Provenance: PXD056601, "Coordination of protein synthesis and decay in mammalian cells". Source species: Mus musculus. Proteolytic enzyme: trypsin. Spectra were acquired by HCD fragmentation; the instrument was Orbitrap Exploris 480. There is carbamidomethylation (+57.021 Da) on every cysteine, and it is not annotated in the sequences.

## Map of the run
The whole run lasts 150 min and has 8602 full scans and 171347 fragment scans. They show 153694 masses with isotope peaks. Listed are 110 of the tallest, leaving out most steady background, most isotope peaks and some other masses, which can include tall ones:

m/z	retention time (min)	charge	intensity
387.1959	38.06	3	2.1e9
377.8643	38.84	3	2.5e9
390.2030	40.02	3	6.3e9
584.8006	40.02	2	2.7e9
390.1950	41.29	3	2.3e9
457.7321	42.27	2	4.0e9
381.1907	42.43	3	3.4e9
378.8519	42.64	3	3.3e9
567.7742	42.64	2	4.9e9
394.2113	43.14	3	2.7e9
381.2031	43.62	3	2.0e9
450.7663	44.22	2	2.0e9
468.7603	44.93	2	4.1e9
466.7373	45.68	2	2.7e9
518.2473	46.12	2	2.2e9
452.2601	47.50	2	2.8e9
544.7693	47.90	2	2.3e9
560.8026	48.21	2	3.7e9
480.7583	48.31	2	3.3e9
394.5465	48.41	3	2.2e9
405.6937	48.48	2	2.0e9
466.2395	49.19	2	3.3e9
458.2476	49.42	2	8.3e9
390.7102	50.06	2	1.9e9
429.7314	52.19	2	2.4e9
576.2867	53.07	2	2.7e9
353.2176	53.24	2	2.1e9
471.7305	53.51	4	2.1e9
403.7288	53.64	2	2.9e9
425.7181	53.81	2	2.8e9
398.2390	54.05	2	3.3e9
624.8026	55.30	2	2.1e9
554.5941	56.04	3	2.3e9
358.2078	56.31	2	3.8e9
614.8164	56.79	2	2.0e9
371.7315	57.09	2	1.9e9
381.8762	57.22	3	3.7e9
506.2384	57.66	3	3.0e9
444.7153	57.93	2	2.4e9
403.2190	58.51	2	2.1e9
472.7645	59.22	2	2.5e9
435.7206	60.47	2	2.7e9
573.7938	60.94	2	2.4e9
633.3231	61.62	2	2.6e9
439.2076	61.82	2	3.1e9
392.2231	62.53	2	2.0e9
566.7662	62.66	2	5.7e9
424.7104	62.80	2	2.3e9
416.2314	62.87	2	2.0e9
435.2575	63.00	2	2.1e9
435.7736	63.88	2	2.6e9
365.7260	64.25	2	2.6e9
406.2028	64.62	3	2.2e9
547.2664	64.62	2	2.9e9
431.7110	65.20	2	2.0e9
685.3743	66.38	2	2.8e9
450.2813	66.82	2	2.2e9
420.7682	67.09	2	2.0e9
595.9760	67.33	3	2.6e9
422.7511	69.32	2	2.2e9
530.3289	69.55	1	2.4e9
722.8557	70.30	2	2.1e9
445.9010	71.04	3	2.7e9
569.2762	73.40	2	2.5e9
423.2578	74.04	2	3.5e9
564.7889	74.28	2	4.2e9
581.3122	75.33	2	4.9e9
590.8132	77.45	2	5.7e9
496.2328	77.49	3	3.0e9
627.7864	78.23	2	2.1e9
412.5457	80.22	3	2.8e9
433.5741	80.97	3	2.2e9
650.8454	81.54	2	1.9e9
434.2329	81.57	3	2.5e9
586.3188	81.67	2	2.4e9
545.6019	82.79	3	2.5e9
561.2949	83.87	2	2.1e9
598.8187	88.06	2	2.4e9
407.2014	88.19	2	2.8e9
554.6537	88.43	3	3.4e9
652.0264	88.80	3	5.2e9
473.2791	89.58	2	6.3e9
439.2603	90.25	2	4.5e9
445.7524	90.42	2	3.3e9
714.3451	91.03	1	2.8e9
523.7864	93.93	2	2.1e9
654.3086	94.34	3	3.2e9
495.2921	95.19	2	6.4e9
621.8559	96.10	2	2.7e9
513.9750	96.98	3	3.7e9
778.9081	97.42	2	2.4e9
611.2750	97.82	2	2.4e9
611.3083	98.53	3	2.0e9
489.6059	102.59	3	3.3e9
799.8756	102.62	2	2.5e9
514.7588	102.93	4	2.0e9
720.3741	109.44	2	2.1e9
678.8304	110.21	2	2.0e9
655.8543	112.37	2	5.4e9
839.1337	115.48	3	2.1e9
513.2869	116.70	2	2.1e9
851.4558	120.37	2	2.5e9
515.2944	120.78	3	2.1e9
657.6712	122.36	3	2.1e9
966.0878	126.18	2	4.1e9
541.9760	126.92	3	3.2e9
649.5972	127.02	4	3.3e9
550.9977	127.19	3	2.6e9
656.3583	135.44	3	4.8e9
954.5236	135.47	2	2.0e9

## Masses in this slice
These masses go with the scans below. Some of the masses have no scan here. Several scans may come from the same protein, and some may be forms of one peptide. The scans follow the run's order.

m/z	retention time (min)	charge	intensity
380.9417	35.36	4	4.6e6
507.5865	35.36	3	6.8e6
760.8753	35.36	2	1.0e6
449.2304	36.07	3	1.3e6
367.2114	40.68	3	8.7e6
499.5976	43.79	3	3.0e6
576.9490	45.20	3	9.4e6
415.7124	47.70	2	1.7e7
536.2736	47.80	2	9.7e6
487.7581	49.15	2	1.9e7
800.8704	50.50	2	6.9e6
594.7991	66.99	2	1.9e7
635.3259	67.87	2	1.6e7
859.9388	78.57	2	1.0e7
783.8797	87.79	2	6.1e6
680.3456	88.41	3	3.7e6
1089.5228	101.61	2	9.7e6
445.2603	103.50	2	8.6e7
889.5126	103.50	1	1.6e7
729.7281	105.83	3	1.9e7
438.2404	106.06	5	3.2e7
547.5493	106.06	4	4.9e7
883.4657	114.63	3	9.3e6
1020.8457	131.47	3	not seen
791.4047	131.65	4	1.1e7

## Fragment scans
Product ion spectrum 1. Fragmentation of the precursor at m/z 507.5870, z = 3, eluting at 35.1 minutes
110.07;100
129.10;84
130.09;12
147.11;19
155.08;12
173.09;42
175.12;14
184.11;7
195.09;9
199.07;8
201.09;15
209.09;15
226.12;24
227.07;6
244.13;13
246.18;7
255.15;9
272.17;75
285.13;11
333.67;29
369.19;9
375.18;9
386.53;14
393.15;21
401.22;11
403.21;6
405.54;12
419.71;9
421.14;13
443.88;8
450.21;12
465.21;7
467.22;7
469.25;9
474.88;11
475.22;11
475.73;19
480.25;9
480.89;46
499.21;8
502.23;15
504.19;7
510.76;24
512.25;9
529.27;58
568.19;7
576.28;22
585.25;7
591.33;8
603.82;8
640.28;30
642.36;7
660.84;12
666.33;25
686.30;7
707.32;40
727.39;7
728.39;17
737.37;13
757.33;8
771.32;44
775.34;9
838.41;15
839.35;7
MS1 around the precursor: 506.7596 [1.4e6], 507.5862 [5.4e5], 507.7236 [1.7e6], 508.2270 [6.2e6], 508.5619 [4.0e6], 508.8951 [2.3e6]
Putative IDs:
1) AEGGPSTAAHSAHTVK, probability 0.90
Source protein: Deubiquitinating protein VCPIP1 (Vcpip1, Q8CDG3)
Explained peaks: 110.07 = imm. H | 129.10 = y1-18 | 130.09 = y1-17 | 147.11 = y1 | 173.09 = a2 | 201.09 = b2 | 246.18 = y2 | 499.21 = b6 | 603.82 = y12(2+) | 642.36 = y6 | 660.84 = y14(2+)

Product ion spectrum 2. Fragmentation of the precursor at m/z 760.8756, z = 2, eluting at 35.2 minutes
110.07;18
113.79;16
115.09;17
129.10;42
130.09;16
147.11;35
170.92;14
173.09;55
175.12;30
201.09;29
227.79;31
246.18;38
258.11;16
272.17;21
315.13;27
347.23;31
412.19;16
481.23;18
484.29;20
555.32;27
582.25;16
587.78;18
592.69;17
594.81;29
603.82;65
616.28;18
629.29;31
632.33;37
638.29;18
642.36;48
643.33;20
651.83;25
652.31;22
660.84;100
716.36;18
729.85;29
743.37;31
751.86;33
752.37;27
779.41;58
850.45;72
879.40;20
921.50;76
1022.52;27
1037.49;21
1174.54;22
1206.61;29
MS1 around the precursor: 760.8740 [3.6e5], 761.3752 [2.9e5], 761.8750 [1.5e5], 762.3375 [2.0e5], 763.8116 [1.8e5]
The same neutral mass as scan 1, in a different charge state and at about the same time. Recurring here: that scan's b2, y1, y2, y6, y12(2+) and y14(2+).
Putative IDs:
1) AEGGPSTAAHSAHTVK, probability 0.99
Source protein: Deubiquitinating protein VCPIP1 (Vcpip1, Q8CDG3)
Explained peaks: 110.07 = imm. H | 129.10 = y1-18 | 130.09 = y1-17 | 147.11 = y1 | 173.09 = a2 | 201.09 = b2 | 246.18 = y2 | 258.11 = b3 | 315.13 = b4 | 347.23 = y3 | 412.19 = b5 | 484.29 = y4 | 555.32 = y5 | 582.25 = b7-18 | 594.81 = y12-18(2+) | 603.82 = y12(2+) | 629.29 = b14-18(2+) | 632.33 = y13(2+) | 638.29 = b14(2+) | 642.36 = y6 | 651.83 = y14-18(2+) | 660.84 = y14(2+) | 716.36 = y15-18(2+) | 751.86 = parent-18(2+) | 752.37 = parent-17(2+) | 779.41 = y7 | 850.45 = y8 | 879.40 = b10 | 921.50 = y9 | 1022.52 = y10 | 1174.54 = b13 | 1206.61 = y12

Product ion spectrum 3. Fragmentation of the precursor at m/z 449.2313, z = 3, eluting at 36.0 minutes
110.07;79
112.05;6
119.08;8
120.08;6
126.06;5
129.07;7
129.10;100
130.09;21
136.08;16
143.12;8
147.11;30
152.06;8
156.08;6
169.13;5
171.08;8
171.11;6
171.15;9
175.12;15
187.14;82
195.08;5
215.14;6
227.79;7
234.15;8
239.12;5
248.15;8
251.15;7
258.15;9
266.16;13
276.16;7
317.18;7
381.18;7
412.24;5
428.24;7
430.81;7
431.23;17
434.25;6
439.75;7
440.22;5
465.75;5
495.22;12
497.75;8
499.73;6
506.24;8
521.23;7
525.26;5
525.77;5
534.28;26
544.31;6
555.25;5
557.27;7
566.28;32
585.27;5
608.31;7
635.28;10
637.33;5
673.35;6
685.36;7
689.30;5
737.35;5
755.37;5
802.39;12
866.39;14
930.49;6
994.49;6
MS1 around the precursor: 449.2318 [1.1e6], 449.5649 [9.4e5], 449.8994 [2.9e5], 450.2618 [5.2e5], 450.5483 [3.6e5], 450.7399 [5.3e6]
Putative IDs:
1) TLHKEELNM(+15.99)SK, probability 0.99
Source protein: Deubiquitinating protein VCPIP1 (Vcpip1, Q8CDG3)
Explained peaks: 110.07 = imm. H | 129.10 = y1-18 | 130.09 = y1-17 | 147.11 = y1 | 187.14 = a2 | 215.14 = b2 | 234.15 = y2 | 251.15 = LH internal | 258.15 = KE internal | 266.16 = HK internal | 317.18 = y3-64 | 381.18 = y3 | 431.23 = y4-64 | 465.75 = y8-64(2+) | 495.22 = y4 | 497.75 = y8(2+) | 534.28 = y9-64(2+) | 544.31 = y5-64 | 557.27 = y9-18(2+) | 566.28 = y9(2+) | 608.31 = y5 | 673.35 = y6-64 | 737.35 = y6 | 802.39 = y7-64 | 866.39 = y7 | 930.49 = y8-64 | 994.49 = y8

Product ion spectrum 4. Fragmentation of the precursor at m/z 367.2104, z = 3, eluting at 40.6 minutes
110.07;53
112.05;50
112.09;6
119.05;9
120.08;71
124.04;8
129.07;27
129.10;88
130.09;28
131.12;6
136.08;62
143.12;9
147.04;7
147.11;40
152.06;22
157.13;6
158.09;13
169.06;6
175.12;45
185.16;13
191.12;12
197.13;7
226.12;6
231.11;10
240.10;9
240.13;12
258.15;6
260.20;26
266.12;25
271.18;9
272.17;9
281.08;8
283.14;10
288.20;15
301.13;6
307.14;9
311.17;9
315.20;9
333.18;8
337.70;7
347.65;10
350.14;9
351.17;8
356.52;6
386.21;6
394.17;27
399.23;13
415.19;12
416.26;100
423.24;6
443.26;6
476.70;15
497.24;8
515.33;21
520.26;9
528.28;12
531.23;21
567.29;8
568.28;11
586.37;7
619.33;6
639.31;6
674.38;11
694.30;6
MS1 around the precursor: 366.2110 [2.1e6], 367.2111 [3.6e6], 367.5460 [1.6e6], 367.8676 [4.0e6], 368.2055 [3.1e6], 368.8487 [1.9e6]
Putative IDs:
1) QKEQAVGAIR, probability 0.99
Source protein: UPF0488 protein C8orf33 homolog (Q3U6N9)
Explained peaks: 112.09 = imm. R-17 | 120.08 = b2-18(2+) | 158.09 = y1-17 | 175.12 = y1 | 240.13 = b2-17 | 271.18 = y2-17 | 288.20 = y2 | 386.21 = b3 | 399.23 = y4-17 | 416.26 = y4 | 497.24 = b4-17 | 515.33 = y5 | 567.29 = b5-18 | 568.28 = b5-17

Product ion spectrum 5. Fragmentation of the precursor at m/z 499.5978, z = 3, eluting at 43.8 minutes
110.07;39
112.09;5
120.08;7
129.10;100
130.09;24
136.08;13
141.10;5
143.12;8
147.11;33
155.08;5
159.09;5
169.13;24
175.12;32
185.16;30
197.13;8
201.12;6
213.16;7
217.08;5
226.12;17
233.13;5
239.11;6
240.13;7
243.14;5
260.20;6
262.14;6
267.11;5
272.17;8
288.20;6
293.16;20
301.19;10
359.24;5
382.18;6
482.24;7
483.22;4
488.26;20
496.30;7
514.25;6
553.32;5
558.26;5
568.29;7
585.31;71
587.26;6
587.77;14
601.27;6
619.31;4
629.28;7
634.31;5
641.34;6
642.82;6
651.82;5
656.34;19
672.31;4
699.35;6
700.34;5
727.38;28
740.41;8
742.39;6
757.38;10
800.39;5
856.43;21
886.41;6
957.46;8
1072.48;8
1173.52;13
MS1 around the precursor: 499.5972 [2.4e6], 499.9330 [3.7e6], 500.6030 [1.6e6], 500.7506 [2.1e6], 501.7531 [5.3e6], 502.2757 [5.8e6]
Putative IDs:
1) VLDANKEAAPGQQR, probability 0.99
Source protein: Cytosolic iron-sulfur assembly component 3 (Ciao3, Q7TMW6)
Explained peaks: 112.09 = imm. R-17 | 175.12 = y1 | 185.16 = a2 | 213.16 = b2 | 226.12 = APG internal | 240.13 = AAP internal | 293.16 = y5(2+) | 488.26 = y4 | 568.29 = y5-17 | 585.31 = y5 | 634.31 = y12-17(2+) | 642.82 = y12(2+) | 656.34 = y6 | 699.35 = y13(2+) | 727.38 = y7 | 856.43 = y8

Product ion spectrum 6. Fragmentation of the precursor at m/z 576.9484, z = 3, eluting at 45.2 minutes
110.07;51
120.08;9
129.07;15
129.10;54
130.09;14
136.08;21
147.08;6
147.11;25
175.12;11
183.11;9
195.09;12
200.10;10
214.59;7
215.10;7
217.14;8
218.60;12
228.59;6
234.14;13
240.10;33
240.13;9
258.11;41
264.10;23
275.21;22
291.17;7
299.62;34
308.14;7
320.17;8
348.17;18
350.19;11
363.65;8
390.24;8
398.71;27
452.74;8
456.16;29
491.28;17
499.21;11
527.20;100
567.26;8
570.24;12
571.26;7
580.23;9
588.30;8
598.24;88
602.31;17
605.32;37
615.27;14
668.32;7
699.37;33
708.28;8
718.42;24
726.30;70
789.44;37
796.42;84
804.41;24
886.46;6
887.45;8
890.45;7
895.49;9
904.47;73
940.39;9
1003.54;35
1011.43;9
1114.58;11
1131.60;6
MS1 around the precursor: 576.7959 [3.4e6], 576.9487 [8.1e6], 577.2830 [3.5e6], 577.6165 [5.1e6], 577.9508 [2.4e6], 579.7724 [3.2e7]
Putative IDs:
1) HGTCAAQVDALNSEKK, probability 0.99
Source protein: Ribonuclease T2-B (Rnaset2b, C0HKG6)
Explained peaks: 110.07 = imm. H | 129.10 = y1-18 | 130.09 = y1-17 | 147.11 = y1 | 195.09 = b2 | 200.10 = AQ internal | 215.10 = VD internal | 228.59 = b4(2+) | 264.10 = b5(2+) | 275.21 = y2 | 299.62 = b6(2+) | 363.65 = b7(2+) | 452.74 = y8(2+) | 456.16 = b4 | 491.28 = y4 | 499.21 = a5 | 527.20 = b5 | 570.24 = a6 | 580.23 = b6-18 | 588.30 = y5-17 | 598.24 = b6 | 605.32 = y5 | 708.28 = b7-18 | 726.30 = b7 | 789.44 = y7 | 886.46 = y8-18 | 904.47 = y8 | 940.39 = b9 | 1003.54 = y9 | 1011.43 = b10 | 1114.58 = y10-17 | 1131.60 = y10

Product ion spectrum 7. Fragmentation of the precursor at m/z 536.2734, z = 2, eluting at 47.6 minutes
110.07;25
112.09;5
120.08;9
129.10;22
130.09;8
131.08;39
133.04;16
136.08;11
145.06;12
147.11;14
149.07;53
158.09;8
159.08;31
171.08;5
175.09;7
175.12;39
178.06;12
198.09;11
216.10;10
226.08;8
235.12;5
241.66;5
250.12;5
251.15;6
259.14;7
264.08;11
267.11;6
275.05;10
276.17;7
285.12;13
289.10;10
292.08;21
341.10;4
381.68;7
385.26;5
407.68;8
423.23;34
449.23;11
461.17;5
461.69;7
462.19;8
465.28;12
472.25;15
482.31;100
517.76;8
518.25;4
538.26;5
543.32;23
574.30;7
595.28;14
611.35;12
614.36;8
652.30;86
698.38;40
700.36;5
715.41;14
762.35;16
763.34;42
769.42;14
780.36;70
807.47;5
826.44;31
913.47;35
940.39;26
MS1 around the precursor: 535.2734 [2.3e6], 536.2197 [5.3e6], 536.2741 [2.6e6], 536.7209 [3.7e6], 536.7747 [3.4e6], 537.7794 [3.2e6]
Putative IDs:
1) SASGASEPPLR, probability 0.99
Source protein: UPF0488 protein C8orf33 homolog (Q3U6N9)
Explained peaks: 112.09 = imm. R-17 | 131.08 = a2 | 158.09 = y1-17 | 159.08 = b2 | 175.12 = y1 | 198.09 = ASG-18 internal | 216.10 = ASG internal | 285.12 = b4-18 | 385.26 = y3 | 465.28 = y4-17 | 482.31 = y4 | 611.35 = y5 | 698.38 = y6 | 769.42 = y7 | 826.44 = y8 | 913.47 = y9

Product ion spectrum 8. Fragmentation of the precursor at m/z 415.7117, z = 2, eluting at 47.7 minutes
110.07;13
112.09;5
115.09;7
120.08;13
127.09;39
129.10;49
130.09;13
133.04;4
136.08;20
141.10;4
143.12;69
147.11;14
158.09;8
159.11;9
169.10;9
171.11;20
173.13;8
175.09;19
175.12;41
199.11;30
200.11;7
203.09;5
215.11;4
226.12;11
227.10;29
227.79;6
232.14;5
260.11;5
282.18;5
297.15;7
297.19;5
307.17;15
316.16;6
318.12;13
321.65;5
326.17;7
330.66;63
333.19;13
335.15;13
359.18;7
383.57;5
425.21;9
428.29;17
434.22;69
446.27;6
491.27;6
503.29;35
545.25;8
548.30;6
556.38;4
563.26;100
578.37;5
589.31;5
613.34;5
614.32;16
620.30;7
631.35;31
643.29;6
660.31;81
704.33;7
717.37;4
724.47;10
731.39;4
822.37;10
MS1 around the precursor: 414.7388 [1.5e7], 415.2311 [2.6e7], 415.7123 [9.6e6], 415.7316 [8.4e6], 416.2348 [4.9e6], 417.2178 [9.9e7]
Putative IDs:
1) AVPEVCR, probability 0.98
Source protein: RNA-binding protein Ro60 (RO60, O08848)
Explained peaks: 112.09 = imm. R-17 | 133.04 = imm. C(cam) | 143.12 = a2 | 158.09 = y1-17 | 171.11 = b2 | 175.12 = y1 | 199.11 = PE-28 internal | 227.10 = PE internal | 260.11 = VC internal | 318.12 = y2-17 | 321.65 = y5-18(2+) | 326.17 = VPE internal | 330.66 = y5(2+) | 335.15 = y2 | 434.22 = y3 | 545.25 = y4-18 | 563.26 = y4 | 643.29 = y5-17 | 660.31 = y5

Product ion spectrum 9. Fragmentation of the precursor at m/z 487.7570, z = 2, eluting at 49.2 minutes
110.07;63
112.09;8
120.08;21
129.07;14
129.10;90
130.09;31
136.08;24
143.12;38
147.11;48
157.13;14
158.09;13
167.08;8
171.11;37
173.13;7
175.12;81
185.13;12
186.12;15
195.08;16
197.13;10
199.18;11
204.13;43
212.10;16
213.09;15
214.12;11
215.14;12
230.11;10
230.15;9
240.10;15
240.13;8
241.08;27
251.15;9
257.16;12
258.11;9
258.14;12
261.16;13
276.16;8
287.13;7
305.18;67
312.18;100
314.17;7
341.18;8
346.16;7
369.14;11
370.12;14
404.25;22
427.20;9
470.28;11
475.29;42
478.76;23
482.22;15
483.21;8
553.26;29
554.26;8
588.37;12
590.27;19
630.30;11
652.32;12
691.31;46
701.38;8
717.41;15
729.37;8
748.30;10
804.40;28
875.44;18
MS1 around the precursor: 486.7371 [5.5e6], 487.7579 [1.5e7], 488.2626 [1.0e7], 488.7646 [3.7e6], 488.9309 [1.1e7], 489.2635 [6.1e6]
Putative IDs:
1) QEEIAVTGK, probability 0.90
Source protein: Deubiquitinating protein VCPIP1 (Vcpip1, Q8CDG3)
Explained peaks: 129.10 = y1-18 | 130.09 = y1-17 | 147.11 = y1 | 186.12 = y2-18 | 204.13 = y2 | 230.11 = a2 | 240.10 = b2-18 | 240.13 = VTG-18 internal | 241.08 = b2-17 | 258.11 = b2 | 258.14 = VTG internal | 305.18 = y3 | 314.17 = EIA internal | 370.12 = b3-17 | 404.25 = y4 | 475.29 = y5 | 478.76 = parent-18(2+) | 482.22 = b4-18 | 483.21 = b4-17 | 553.26 = b5-18 | 588.37 = y6 | 717.41 = y7

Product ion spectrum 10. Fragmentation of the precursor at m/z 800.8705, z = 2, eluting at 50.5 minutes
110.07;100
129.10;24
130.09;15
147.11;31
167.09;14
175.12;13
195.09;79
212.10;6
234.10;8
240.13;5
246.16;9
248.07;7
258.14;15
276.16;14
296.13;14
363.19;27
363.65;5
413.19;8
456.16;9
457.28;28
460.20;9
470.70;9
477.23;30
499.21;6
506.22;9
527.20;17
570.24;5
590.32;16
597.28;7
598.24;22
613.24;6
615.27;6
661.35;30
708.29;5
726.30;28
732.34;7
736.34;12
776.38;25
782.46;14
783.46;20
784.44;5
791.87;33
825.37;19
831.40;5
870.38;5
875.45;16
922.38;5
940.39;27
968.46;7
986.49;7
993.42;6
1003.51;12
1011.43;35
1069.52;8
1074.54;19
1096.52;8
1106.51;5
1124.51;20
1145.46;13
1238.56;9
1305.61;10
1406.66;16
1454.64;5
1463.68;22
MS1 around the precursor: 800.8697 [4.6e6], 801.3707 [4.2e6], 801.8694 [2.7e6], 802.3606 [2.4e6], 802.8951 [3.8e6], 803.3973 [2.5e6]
Against scan 6, this peptide measures about 128.10 Da lighter. Recurring here: that scan's b4, b5, b6, b7, b7(2+), b9, b10 and y1. Shifted by that mass: scan 6's y4 to 363.19 (y3 here), y5 to 477.23 (y4 here), y7 to 661.35 (y6 here), y8 to 776.38 (y7 here), y9 to 875.45 (y8 here).
Putative IDs:
1) HGTCAAQVDALNSEK, probability 0.99
Source protein: Ribonuclease T2-B (Rnaset2b, C0HKG6)
Explained peaks: 110.07 = imm. H | 129.10 = y1-18 | 130.09 = y1-17 | 147.11 = y1 | 167.09 = a2 | 195.09 = b2 | 258.14 = y2-18 | 276.16 = y2 | 296.13 = b3 | 363.19 = y3 | 363.65 = b7(2+) | 413.19 = b8(2+) | 456.16 = b4 | 460.20 = y4-17 | 470.70 = b9(2+) | 477.23 = y4 | 499.21 = a5 | 506.22 = b10(2+) | 527.20 = b5 | 590.32 = y5 | 598.24 = b6 | 661.35 = y6 | 708.29 = b7-18 | 726.30 = b7 | 732.34 = y14(2+) | 776.38 = y7 | 791.87 = parent-18(2+) | 825.37 = b8 | 875.45 = y8 | 922.38 = b9-18 | 940.39 = b9 | 986.49 = y9-17 | 993.42 = b10-18 | 1003.51 = y9 | 1011.43 = b10 | 1074.54 = y10 | 1096.52 = a11 | 1106.51 = b11-18 | 1124.51 = b11 | 1238.56 = b12 | 1305.61 = y12 | 1406.66 = y13 | 1454.64 = b14 | 1463.68 = y14

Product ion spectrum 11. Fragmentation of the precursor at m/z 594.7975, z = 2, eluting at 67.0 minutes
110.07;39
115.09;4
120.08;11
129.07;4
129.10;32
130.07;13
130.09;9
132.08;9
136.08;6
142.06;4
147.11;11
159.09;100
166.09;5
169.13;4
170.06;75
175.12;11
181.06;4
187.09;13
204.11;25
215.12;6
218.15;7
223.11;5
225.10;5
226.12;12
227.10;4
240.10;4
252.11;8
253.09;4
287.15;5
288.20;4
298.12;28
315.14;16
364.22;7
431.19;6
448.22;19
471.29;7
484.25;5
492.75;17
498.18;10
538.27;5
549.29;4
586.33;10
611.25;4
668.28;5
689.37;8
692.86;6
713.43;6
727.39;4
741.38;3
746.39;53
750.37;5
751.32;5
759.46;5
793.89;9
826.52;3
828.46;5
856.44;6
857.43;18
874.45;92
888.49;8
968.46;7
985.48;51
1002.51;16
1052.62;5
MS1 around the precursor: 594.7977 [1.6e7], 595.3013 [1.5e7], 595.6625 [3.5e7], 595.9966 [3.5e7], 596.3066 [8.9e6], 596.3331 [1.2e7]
Putative IDs: unknown
Some peaks fit a peptide that may have been co-isolated: HNMDIGTWDNKGPVAK/3 at m/z 594.96, with 147.11 = y1 | 218.15 = y2 | 252.11 = b2 | 471.29 = y5 | 498.18 = b4 | 668.28 = b6 | 713.43 = y7 | 828.46 = y8

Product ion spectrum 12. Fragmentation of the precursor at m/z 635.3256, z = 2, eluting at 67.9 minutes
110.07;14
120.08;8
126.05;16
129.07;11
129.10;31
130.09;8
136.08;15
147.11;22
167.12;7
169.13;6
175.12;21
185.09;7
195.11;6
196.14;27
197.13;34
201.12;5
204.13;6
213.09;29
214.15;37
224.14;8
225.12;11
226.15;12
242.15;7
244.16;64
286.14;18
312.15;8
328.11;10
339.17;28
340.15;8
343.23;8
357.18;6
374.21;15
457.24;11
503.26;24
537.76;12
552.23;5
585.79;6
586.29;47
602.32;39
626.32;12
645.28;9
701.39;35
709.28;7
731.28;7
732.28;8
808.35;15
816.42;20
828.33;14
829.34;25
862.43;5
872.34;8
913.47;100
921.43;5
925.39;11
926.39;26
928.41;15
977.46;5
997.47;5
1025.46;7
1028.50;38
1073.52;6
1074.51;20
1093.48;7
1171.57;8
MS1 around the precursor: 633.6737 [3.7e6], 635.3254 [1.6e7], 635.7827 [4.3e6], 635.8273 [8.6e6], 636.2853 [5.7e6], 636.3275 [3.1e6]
Putative IDs:
1) QIDPDVVEAQR, probability 0.99
Source protein: Deubiquitinating protein VCPIP1 (Vcpip1, Q8CDG3)
Explained peaks: 175.12 = y1 | 214.15 = a2 | 224.14 = b2-18 | 225.12 = b2-17 | 242.15 = b2 | 312.15 = PDV internal | 328.11 = DPD internal | 339.17 = b3-18 | 340.15 = b3-17 | 374.21 = y3 | 457.24 = y8(2+) | 503.26 = y4 | 552.23 = b5-17 | 602.32 = y5 | 626.32 = parent-18(2+) | 701.39 = y6 | 816.42 = y7 | 913.47 = y8 | 1028.50 = y9

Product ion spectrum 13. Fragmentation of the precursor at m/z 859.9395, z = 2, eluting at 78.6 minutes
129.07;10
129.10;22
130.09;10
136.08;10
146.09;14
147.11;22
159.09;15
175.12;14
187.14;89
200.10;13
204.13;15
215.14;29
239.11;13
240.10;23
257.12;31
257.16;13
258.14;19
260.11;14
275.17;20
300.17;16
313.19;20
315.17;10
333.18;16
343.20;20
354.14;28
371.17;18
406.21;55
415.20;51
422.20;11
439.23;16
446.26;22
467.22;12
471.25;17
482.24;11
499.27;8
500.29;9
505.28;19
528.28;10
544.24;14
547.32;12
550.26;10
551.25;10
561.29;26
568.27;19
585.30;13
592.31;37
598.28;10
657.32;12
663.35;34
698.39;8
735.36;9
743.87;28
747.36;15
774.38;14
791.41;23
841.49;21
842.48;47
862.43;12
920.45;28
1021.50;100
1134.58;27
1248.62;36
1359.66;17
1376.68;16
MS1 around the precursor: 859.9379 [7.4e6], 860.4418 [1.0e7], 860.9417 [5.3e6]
Putative IDs:
1) TIQQNITEQASVMQK, probability 0.99
Source protein: Deubiquitinating protein VCPIP1 (Vcpip1, Q8CDG3)
Explained peaks: 129.10 = y1-18 | 130.09 = y1-17 | 147.11 = y1 | 187.14 = a2 | 200.10 = QA internal | 215.14 = b2 | 257.12 = QQ internal | 257.16 = y2-18 | 258.14 = y2-17 | 260.11 = MQ internal | 275.17 = y2 | 343.20 = b3 | 371.17 = QQN internal | 406.21 = y3 | 471.25 = b4 | 505.28 = y4 | 568.27 = b5-17 | 585.30 = b5 | 592.31 = y5 | 663.35 = y6 | 743.87 = y13-18(2+) | 774.38 = y7-17 | 791.41 = y7 | 920.45 = y8 | 1021.50 = y9 | 1134.58 = y10 | 1248.62 = y11 | 1359.66 = y12-17 | 1376.68 = y12

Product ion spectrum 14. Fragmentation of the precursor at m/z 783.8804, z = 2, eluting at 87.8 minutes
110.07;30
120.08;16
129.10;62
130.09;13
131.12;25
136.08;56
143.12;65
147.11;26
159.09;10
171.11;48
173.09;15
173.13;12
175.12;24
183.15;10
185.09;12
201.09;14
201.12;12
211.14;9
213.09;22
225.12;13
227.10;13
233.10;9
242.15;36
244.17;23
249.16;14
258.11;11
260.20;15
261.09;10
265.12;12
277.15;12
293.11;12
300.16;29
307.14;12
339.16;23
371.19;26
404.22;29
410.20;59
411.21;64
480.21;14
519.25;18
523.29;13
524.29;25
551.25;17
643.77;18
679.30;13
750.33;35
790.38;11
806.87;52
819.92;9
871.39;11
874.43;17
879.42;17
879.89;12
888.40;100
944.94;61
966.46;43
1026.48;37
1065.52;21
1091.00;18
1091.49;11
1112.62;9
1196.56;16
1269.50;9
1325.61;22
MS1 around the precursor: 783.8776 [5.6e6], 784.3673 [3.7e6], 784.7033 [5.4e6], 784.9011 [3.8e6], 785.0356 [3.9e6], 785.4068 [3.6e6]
Putative IDs:
1) LQEMVSSIQASMDK, probability 0.99
Source protein: Deubiquitinating protein VCPIP1 (Vcpip1, Q8CDG3)
Explained peaks: 129.10 = y1-18 | 130.09 = y1-17 | 147.11 = y1 | 225.12 = b2-17 | 242.15 = b2 | 371.19 = b3 | 480.21 = y4 | 551.25 = y5 | 679.30 = y6 | 879.42 = y8 | 966.46 = y9 | 1065.52 = y10 | 1196.56 = y11 | 1325.61 = y12
Apparently also in the isolation window: GLEYLYLNVHDEDRDDQTR/3 at m/z 784.37, with 171.11 = b2 | 175.12 = y1 | 300.16 = b3 | 404.22 = y3 | 519.25 = y4 | 790.38 = y6

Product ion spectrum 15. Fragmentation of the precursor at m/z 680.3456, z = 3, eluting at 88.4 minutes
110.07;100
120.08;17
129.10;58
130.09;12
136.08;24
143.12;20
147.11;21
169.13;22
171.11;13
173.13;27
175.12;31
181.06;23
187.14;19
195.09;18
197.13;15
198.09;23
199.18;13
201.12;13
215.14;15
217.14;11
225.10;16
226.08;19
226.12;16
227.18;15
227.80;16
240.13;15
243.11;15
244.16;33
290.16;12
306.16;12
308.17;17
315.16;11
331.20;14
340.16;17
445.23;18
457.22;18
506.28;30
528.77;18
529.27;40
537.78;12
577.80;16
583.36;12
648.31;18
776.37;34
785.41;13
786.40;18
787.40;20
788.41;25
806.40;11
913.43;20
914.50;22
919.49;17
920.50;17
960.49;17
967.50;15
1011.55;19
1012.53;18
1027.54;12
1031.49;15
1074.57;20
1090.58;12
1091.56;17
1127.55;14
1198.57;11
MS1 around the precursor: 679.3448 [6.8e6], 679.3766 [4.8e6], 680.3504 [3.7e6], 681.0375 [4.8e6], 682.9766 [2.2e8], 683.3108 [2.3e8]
Putative IDs:
1) HGIHPSLVADVHQYFYR, probability 0.99
Source protein: Deubiquitinating protein VCPIP1 (Vcpip1, Q8CDG3)
Explained peaks: 110.07 = imm. H | 120.08 = imm. F | 136.08 = imm. Y | 175.12 = y1 | 195.09 = b2 | 290.16 = b3-18 | 306.16 = b6-18(2+) | 308.17 = b3 | 315.16 = b6(2+) | 445.23 = b4 | 457.22 = y6(2+) | 648.31 = y4 | 776.37 = y5 | 913.43 = y6 | 1027.54 = b10 | 1198.57 = y9
Apparently also in the isolation window: QNPQNIGEHVLTCTLSPK/3 at m/z 679.34, with 147.11 = y1 | 243.11 = b2 | 244.16 = y2 | 331.20 = y3 | 340.16 = b3 | 806.40 = y7 | 919.49 = y8

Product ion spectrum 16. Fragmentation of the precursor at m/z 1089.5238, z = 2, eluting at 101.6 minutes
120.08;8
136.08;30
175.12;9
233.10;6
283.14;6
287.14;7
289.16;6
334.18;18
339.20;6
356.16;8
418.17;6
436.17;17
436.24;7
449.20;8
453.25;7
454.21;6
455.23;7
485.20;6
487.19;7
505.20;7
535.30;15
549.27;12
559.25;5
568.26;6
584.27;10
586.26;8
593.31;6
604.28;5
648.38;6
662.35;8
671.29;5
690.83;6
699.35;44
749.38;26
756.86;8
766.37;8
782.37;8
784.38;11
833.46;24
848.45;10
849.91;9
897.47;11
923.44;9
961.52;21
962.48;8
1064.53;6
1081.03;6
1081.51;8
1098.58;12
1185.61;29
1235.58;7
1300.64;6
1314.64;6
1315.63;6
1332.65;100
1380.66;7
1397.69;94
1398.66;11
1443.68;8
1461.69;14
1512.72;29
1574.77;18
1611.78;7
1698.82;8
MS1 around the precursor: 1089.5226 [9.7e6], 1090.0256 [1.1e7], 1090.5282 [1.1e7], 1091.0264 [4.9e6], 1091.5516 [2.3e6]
Putative IDs:
1) MTANSVLEPGNSEVSLICEK, probability 0.99
Source protein: RNA-binding protein Ro60 (RO60, O08848)
Explained peaks: 233.10 = b2 | 287.14 = TAN internal | 356.16 = PGNS internal | 418.17 = b4 | 485.20 = PGNSE internal | 487.19 = b5-18 | 505.20 = b5 | 549.27 = y4 | 584.27 = PGNSEV internal | 604.28 = b6 | 662.35 = y5 | 699.35 = b7-18 | 749.38 = y6 | 848.45 = y7 | 1064.53 = y9 | 1314.64 = y12-18 | 1315.63 = y12-17 | 1332.65 = y12 | 1443.68 = y13-18 | 1461.69 = y13 | 1574.77 = y14

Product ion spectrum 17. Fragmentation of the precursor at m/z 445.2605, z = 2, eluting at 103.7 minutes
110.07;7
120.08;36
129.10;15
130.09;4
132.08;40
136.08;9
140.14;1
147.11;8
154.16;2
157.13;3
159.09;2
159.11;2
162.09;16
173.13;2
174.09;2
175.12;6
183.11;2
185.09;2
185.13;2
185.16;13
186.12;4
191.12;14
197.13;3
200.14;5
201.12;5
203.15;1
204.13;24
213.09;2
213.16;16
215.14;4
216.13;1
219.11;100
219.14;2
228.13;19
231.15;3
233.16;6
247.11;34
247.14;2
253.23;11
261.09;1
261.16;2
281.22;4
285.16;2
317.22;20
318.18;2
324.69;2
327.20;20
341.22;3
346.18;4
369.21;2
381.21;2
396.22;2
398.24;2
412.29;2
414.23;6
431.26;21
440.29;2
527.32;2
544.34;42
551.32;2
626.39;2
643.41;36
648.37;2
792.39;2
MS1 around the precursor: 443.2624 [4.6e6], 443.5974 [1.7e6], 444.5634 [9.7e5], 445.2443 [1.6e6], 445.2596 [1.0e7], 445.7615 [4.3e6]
Putative IDs:
1) M(+15.99)VVINGLK, probability 0.95
Source protein: Cytochrome P450 2D11 (Cyp2d11, P24457) (or a close relative)
Explained peaks: 129.10 = y1-18 | 130.09 = y1-17 | 147.11 = y1 | 183.11 = b2-64 | 185.16 = VI-28 internal | 200.14 = IN-28 internal | 213.16 = VI internal | 216.13 = y4(2+) | 228.13 = IN internal | 285.16 = ING internal | 317.22 = y3 | 318.18 = a3 | 327.20 = VIN internal | 346.18 = b3 | 398.24 = INGL internal | 414.23 = y4-17 | 431.26 = y4 | 527.32 = y5-17 | 544.34 = y5 | 626.39 = y6-17 | 643.41 = y6

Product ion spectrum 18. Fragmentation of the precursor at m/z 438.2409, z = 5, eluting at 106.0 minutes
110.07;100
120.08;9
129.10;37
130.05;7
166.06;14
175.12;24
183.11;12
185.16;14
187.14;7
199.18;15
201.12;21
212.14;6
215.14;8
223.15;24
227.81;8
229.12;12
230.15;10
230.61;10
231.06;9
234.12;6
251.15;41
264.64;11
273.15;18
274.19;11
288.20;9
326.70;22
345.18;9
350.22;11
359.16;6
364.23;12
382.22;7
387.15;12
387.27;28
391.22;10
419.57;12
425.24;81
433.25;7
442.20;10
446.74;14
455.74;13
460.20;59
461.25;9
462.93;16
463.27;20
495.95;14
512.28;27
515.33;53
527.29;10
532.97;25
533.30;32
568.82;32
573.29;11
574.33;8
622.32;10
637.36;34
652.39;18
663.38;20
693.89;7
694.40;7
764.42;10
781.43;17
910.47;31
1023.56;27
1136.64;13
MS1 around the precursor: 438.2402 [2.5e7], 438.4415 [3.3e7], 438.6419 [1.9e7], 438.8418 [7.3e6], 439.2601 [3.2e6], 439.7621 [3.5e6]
Putative IDs:
1) TKDDLEVIHLIEEHQLVR, probability 0.99
Source protein: RNA-binding protein Ro60 (RO60, O08848)
Explained peaks: 110.07 = imm. H | 175.12 = y1 | 201.12 = DL-28 internal | 212.14 = b2-18 | 223.15 = IH-28 internal | 229.12 = DL internal | 230.15 = b2 | 230.61 = b4(2+) | 231.06 = DD internal | 251.15 = IH internal | 274.19 = y2 | 326.70 = y5(2+) | 345.18 = b3 | 350.22 = VIH internal | 359.16 = KDD internal | 364.23 = IHL internal | 382.22 = y6-18(2+) | 387.27 = y3 | 391.22 = y6(2+) | 425.24 = y10(3+) | 442.20 = b4-18 | 446.74 = y7-18(2+) | 455.74 = y7(2+) | 460.20 = b4 | 462.93 = y11(3+) | 463.27 = y11(3+)+i | 495.95 = y12(3+) | 512.28 = y8(2+) | 515.33 = y4 | 568.82 = y9(2+) | 573.29 = b5 | 637.36 = y10(2+) | 652.39 = y5 | 693.89 = y11(2+) | 781.43 = y6 | 910.47 = y7 | 1023.56 = y8 | 1136.64 = y9

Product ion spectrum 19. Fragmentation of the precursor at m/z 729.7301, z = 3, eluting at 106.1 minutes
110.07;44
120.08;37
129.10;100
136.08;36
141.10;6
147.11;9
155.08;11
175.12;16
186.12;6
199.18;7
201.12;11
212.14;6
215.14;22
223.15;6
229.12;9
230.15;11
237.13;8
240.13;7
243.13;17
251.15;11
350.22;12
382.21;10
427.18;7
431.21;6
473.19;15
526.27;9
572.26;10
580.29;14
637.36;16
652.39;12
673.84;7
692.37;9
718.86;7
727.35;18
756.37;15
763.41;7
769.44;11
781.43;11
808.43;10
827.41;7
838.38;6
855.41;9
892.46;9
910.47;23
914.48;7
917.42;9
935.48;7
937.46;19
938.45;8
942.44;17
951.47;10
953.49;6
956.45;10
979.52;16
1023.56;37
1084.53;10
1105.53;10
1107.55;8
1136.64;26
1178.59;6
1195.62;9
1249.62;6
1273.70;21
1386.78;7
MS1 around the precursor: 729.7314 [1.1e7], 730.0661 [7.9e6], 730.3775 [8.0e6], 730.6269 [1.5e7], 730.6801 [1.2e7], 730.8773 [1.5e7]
Same neutral mass as scan 18, at another charge and at about the same time. Shared peaks include that scan's b2, y1, y5, y6, y7, y8, y9 and y10(2+).
Putative IDs:
1) TKDDLEVIHLIEEHQLVR, probability 0.99
Source protein: RNA-binding protein Ro60 (RO60, O08848)
Explained peaks: 110.07 = imm. H | 175.12 = y1 | 212.14 = b2-18 | 230.15 = b2 | 350.22 = VIH internal | 473.19 = DDLE internal | 526.27 = b9(2+) | 637.36 = y10(2+) | 652.39 = y5 | 781.43 = y6 | 892.46 = y7-18 | 910.47 = y7 | 914.48 = b8 | 979.52 = y16(2+) | 1023.56 = y8 | 1136.64 = y9 | 1273.70 = y10 | 1386.78 = y11
Apparently also in the isolation window: LEGEIKVPDVDISSPGINVEAPDIHM(+15.99)K/4 at m/z 730.38, with 147.11 = y1 | 243.13 = b2 | 431.21 = y3 | 756.37 = y6 | 769.44 = b7 | 827.41 = y7 | 956.45 = y8 | 1195.62 = b11

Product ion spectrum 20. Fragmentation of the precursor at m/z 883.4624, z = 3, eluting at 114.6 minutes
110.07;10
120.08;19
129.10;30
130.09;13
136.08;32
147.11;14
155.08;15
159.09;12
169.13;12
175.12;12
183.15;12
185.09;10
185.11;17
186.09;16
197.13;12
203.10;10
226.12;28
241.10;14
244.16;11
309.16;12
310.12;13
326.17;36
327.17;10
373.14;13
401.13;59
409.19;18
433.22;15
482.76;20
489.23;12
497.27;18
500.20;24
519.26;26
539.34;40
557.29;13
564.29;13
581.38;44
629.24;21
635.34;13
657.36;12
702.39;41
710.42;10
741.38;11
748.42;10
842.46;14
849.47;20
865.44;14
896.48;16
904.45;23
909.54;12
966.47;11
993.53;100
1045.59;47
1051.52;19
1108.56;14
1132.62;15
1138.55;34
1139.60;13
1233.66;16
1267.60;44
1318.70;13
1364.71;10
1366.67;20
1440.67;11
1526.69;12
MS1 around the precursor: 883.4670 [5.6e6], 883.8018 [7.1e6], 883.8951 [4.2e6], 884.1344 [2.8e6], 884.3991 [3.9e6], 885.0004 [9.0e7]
Putative IDs:
1) EAELTGKLPVEYPLDPGEEPPIVR, probability 0.90
Source protein: FERM domain-containing protein 4A (Frmd4a, Q8BIE6)
Explained peaks: 136.08 = imm. Y | 326.17 = PVE internal | 489.23 = PVEY internal | 497.27 = y9(2+) | 581.38 = y5 | 710.42 = y6 | 741.38 = y13(2+) | 842.46 = b8 | 896.48 = y8 | 993.53 = y9 | 1108.56 = y10 | 1318.70 = y12

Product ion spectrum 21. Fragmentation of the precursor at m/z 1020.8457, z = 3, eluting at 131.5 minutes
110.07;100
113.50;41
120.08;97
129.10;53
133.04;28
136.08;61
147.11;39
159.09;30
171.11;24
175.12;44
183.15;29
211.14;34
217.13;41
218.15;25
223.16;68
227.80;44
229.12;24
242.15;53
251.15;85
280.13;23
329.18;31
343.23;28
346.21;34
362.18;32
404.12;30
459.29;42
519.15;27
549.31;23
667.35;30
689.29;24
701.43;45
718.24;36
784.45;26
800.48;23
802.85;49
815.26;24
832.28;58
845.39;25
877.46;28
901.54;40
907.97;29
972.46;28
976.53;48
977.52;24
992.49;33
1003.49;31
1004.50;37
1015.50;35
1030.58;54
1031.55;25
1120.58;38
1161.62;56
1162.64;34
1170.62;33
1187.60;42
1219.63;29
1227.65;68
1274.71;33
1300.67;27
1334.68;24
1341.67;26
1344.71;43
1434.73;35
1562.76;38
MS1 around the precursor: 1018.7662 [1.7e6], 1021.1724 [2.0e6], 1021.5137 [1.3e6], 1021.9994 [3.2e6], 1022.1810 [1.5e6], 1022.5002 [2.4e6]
Putative IDs:
1) (+42.01)-ASPFSGALQLTDLDDFIGPSQNCIKPVK, probability 0.60
Source protein: Cytosolic iron-sulfur assembly component 3 (Ciao3, Q7TMW6), if the peptide is right
Explained peaks: 120.08 = imm. F | 129.10 = y1-18 | 133.04 = imm. C(cam) | 147.11 = y1 | 280.13 = b3-18 | 343.23 = y3 | 1015.50 = y18-17(2+) | 1170.62 = y10 | 1227.65 = y11

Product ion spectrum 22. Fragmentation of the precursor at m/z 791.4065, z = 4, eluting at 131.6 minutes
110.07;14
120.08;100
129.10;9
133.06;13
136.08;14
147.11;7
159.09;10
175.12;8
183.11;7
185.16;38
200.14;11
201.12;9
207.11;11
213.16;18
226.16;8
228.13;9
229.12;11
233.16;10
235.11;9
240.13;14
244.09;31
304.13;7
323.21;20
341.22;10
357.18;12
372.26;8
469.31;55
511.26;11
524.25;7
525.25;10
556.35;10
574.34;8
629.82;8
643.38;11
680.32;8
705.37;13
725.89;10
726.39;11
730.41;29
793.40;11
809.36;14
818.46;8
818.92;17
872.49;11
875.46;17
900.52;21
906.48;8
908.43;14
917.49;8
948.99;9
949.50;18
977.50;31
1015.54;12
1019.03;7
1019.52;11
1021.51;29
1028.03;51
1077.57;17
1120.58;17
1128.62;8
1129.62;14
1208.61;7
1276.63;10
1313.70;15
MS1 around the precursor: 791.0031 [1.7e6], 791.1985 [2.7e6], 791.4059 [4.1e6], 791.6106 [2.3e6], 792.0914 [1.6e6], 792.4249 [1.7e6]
Putative IDs: no confident match

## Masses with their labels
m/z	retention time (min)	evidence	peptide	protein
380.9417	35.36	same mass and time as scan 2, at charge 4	AEGGPSTAAHSAHTVK	Vcpip1
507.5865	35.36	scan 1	AEGGPSTAAHSAHTVK	Vcpip1
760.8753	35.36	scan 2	AEGGPSTAAHSAHTVK	Vcpip1
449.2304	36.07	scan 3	TLHKEELNM(+15.99)SK	Vcpip1
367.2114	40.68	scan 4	QKEQAVGAIR	UPF0488 protein C8orf33 homolog (Q3U6N9)
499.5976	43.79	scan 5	VLDANKEAAPGQQR	Ciao3
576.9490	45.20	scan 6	HGTCAAQVDALNSEKK	Rnaset2b
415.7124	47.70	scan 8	AVPEVCR	RO60
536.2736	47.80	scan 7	SASGASEPPLR	UPF0488 protein C8orf33 homolog (Q3U6N9)
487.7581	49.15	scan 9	QEEIAVTGK	Vcpip1
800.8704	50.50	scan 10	HGTCAAQVDALNSEK	Rnaset2b
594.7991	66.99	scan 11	unlabelled	-
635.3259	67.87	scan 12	QIDPDVVEAQR	Vcpip1
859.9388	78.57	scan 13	TIQQNITEQASVMQK	Vcpip1
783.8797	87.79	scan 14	LQEMVSSIQASMDK	Vcpip1
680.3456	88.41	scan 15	HGIHPSLVADVHQYFYR	Vcpip1
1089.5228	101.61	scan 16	MTANSVLEPGNSEVSLICEK	RO60
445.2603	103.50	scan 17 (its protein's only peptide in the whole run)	M(+15.99)VVINGLK	Cyp2d11 (or a close relative) (rests on one peptide)
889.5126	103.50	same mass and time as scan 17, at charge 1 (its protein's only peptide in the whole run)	M(+15.99)VVINGLK	Cyp2d11 (or a close relative) (rests on one peptide)
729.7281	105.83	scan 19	TKDDLEVIHLIEEHQLVR	RO60
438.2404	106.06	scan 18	TKDDLEVIHLIEEHQLVR	RO60
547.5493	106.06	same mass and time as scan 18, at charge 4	TKDDLEVIHLIEEHQLVR	RO60
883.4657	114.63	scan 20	EAELTGKLPVEYPLDPGEEPPIVR	Frmd4a
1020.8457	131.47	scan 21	(+42.01)-ASPFSGALQLTDLDDFIGPSQNCIKPVK (uncertain)	Ciao3, if the peptide is right
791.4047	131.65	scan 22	unlabelled	-

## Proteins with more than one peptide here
- Scans 1, 2, 3, 9, 12, 13, 14 and 15: 7 peptides of Deubiquitinating protein VCPIP1 (Vcpip1, Q8CDG3). These scans cover residues 424-440, 700-710, 714-728, 854-878, 1095-1105 and 1108-1121 of its 1220 residues.
- Scans 4 and 7: 2 peptides of UPF0488 protein C8orf33 homolog (Q3U6N9). These scans cover residues 31-41 and 127-136 of its 222 residues.
- Scans 6 and 10: 2 peptides of Ribonuclease T2-B (Rnaset2b, C0HKG6). These scans cover residues 122-137 of its 259 residues.
- Scans 8, 16, 18 and 19: 3 peptides of RNA-binding protein Ro60 (RO60, O08848). These scans cover residues 114-120, 238-255 and 288-307 of its 538 residues.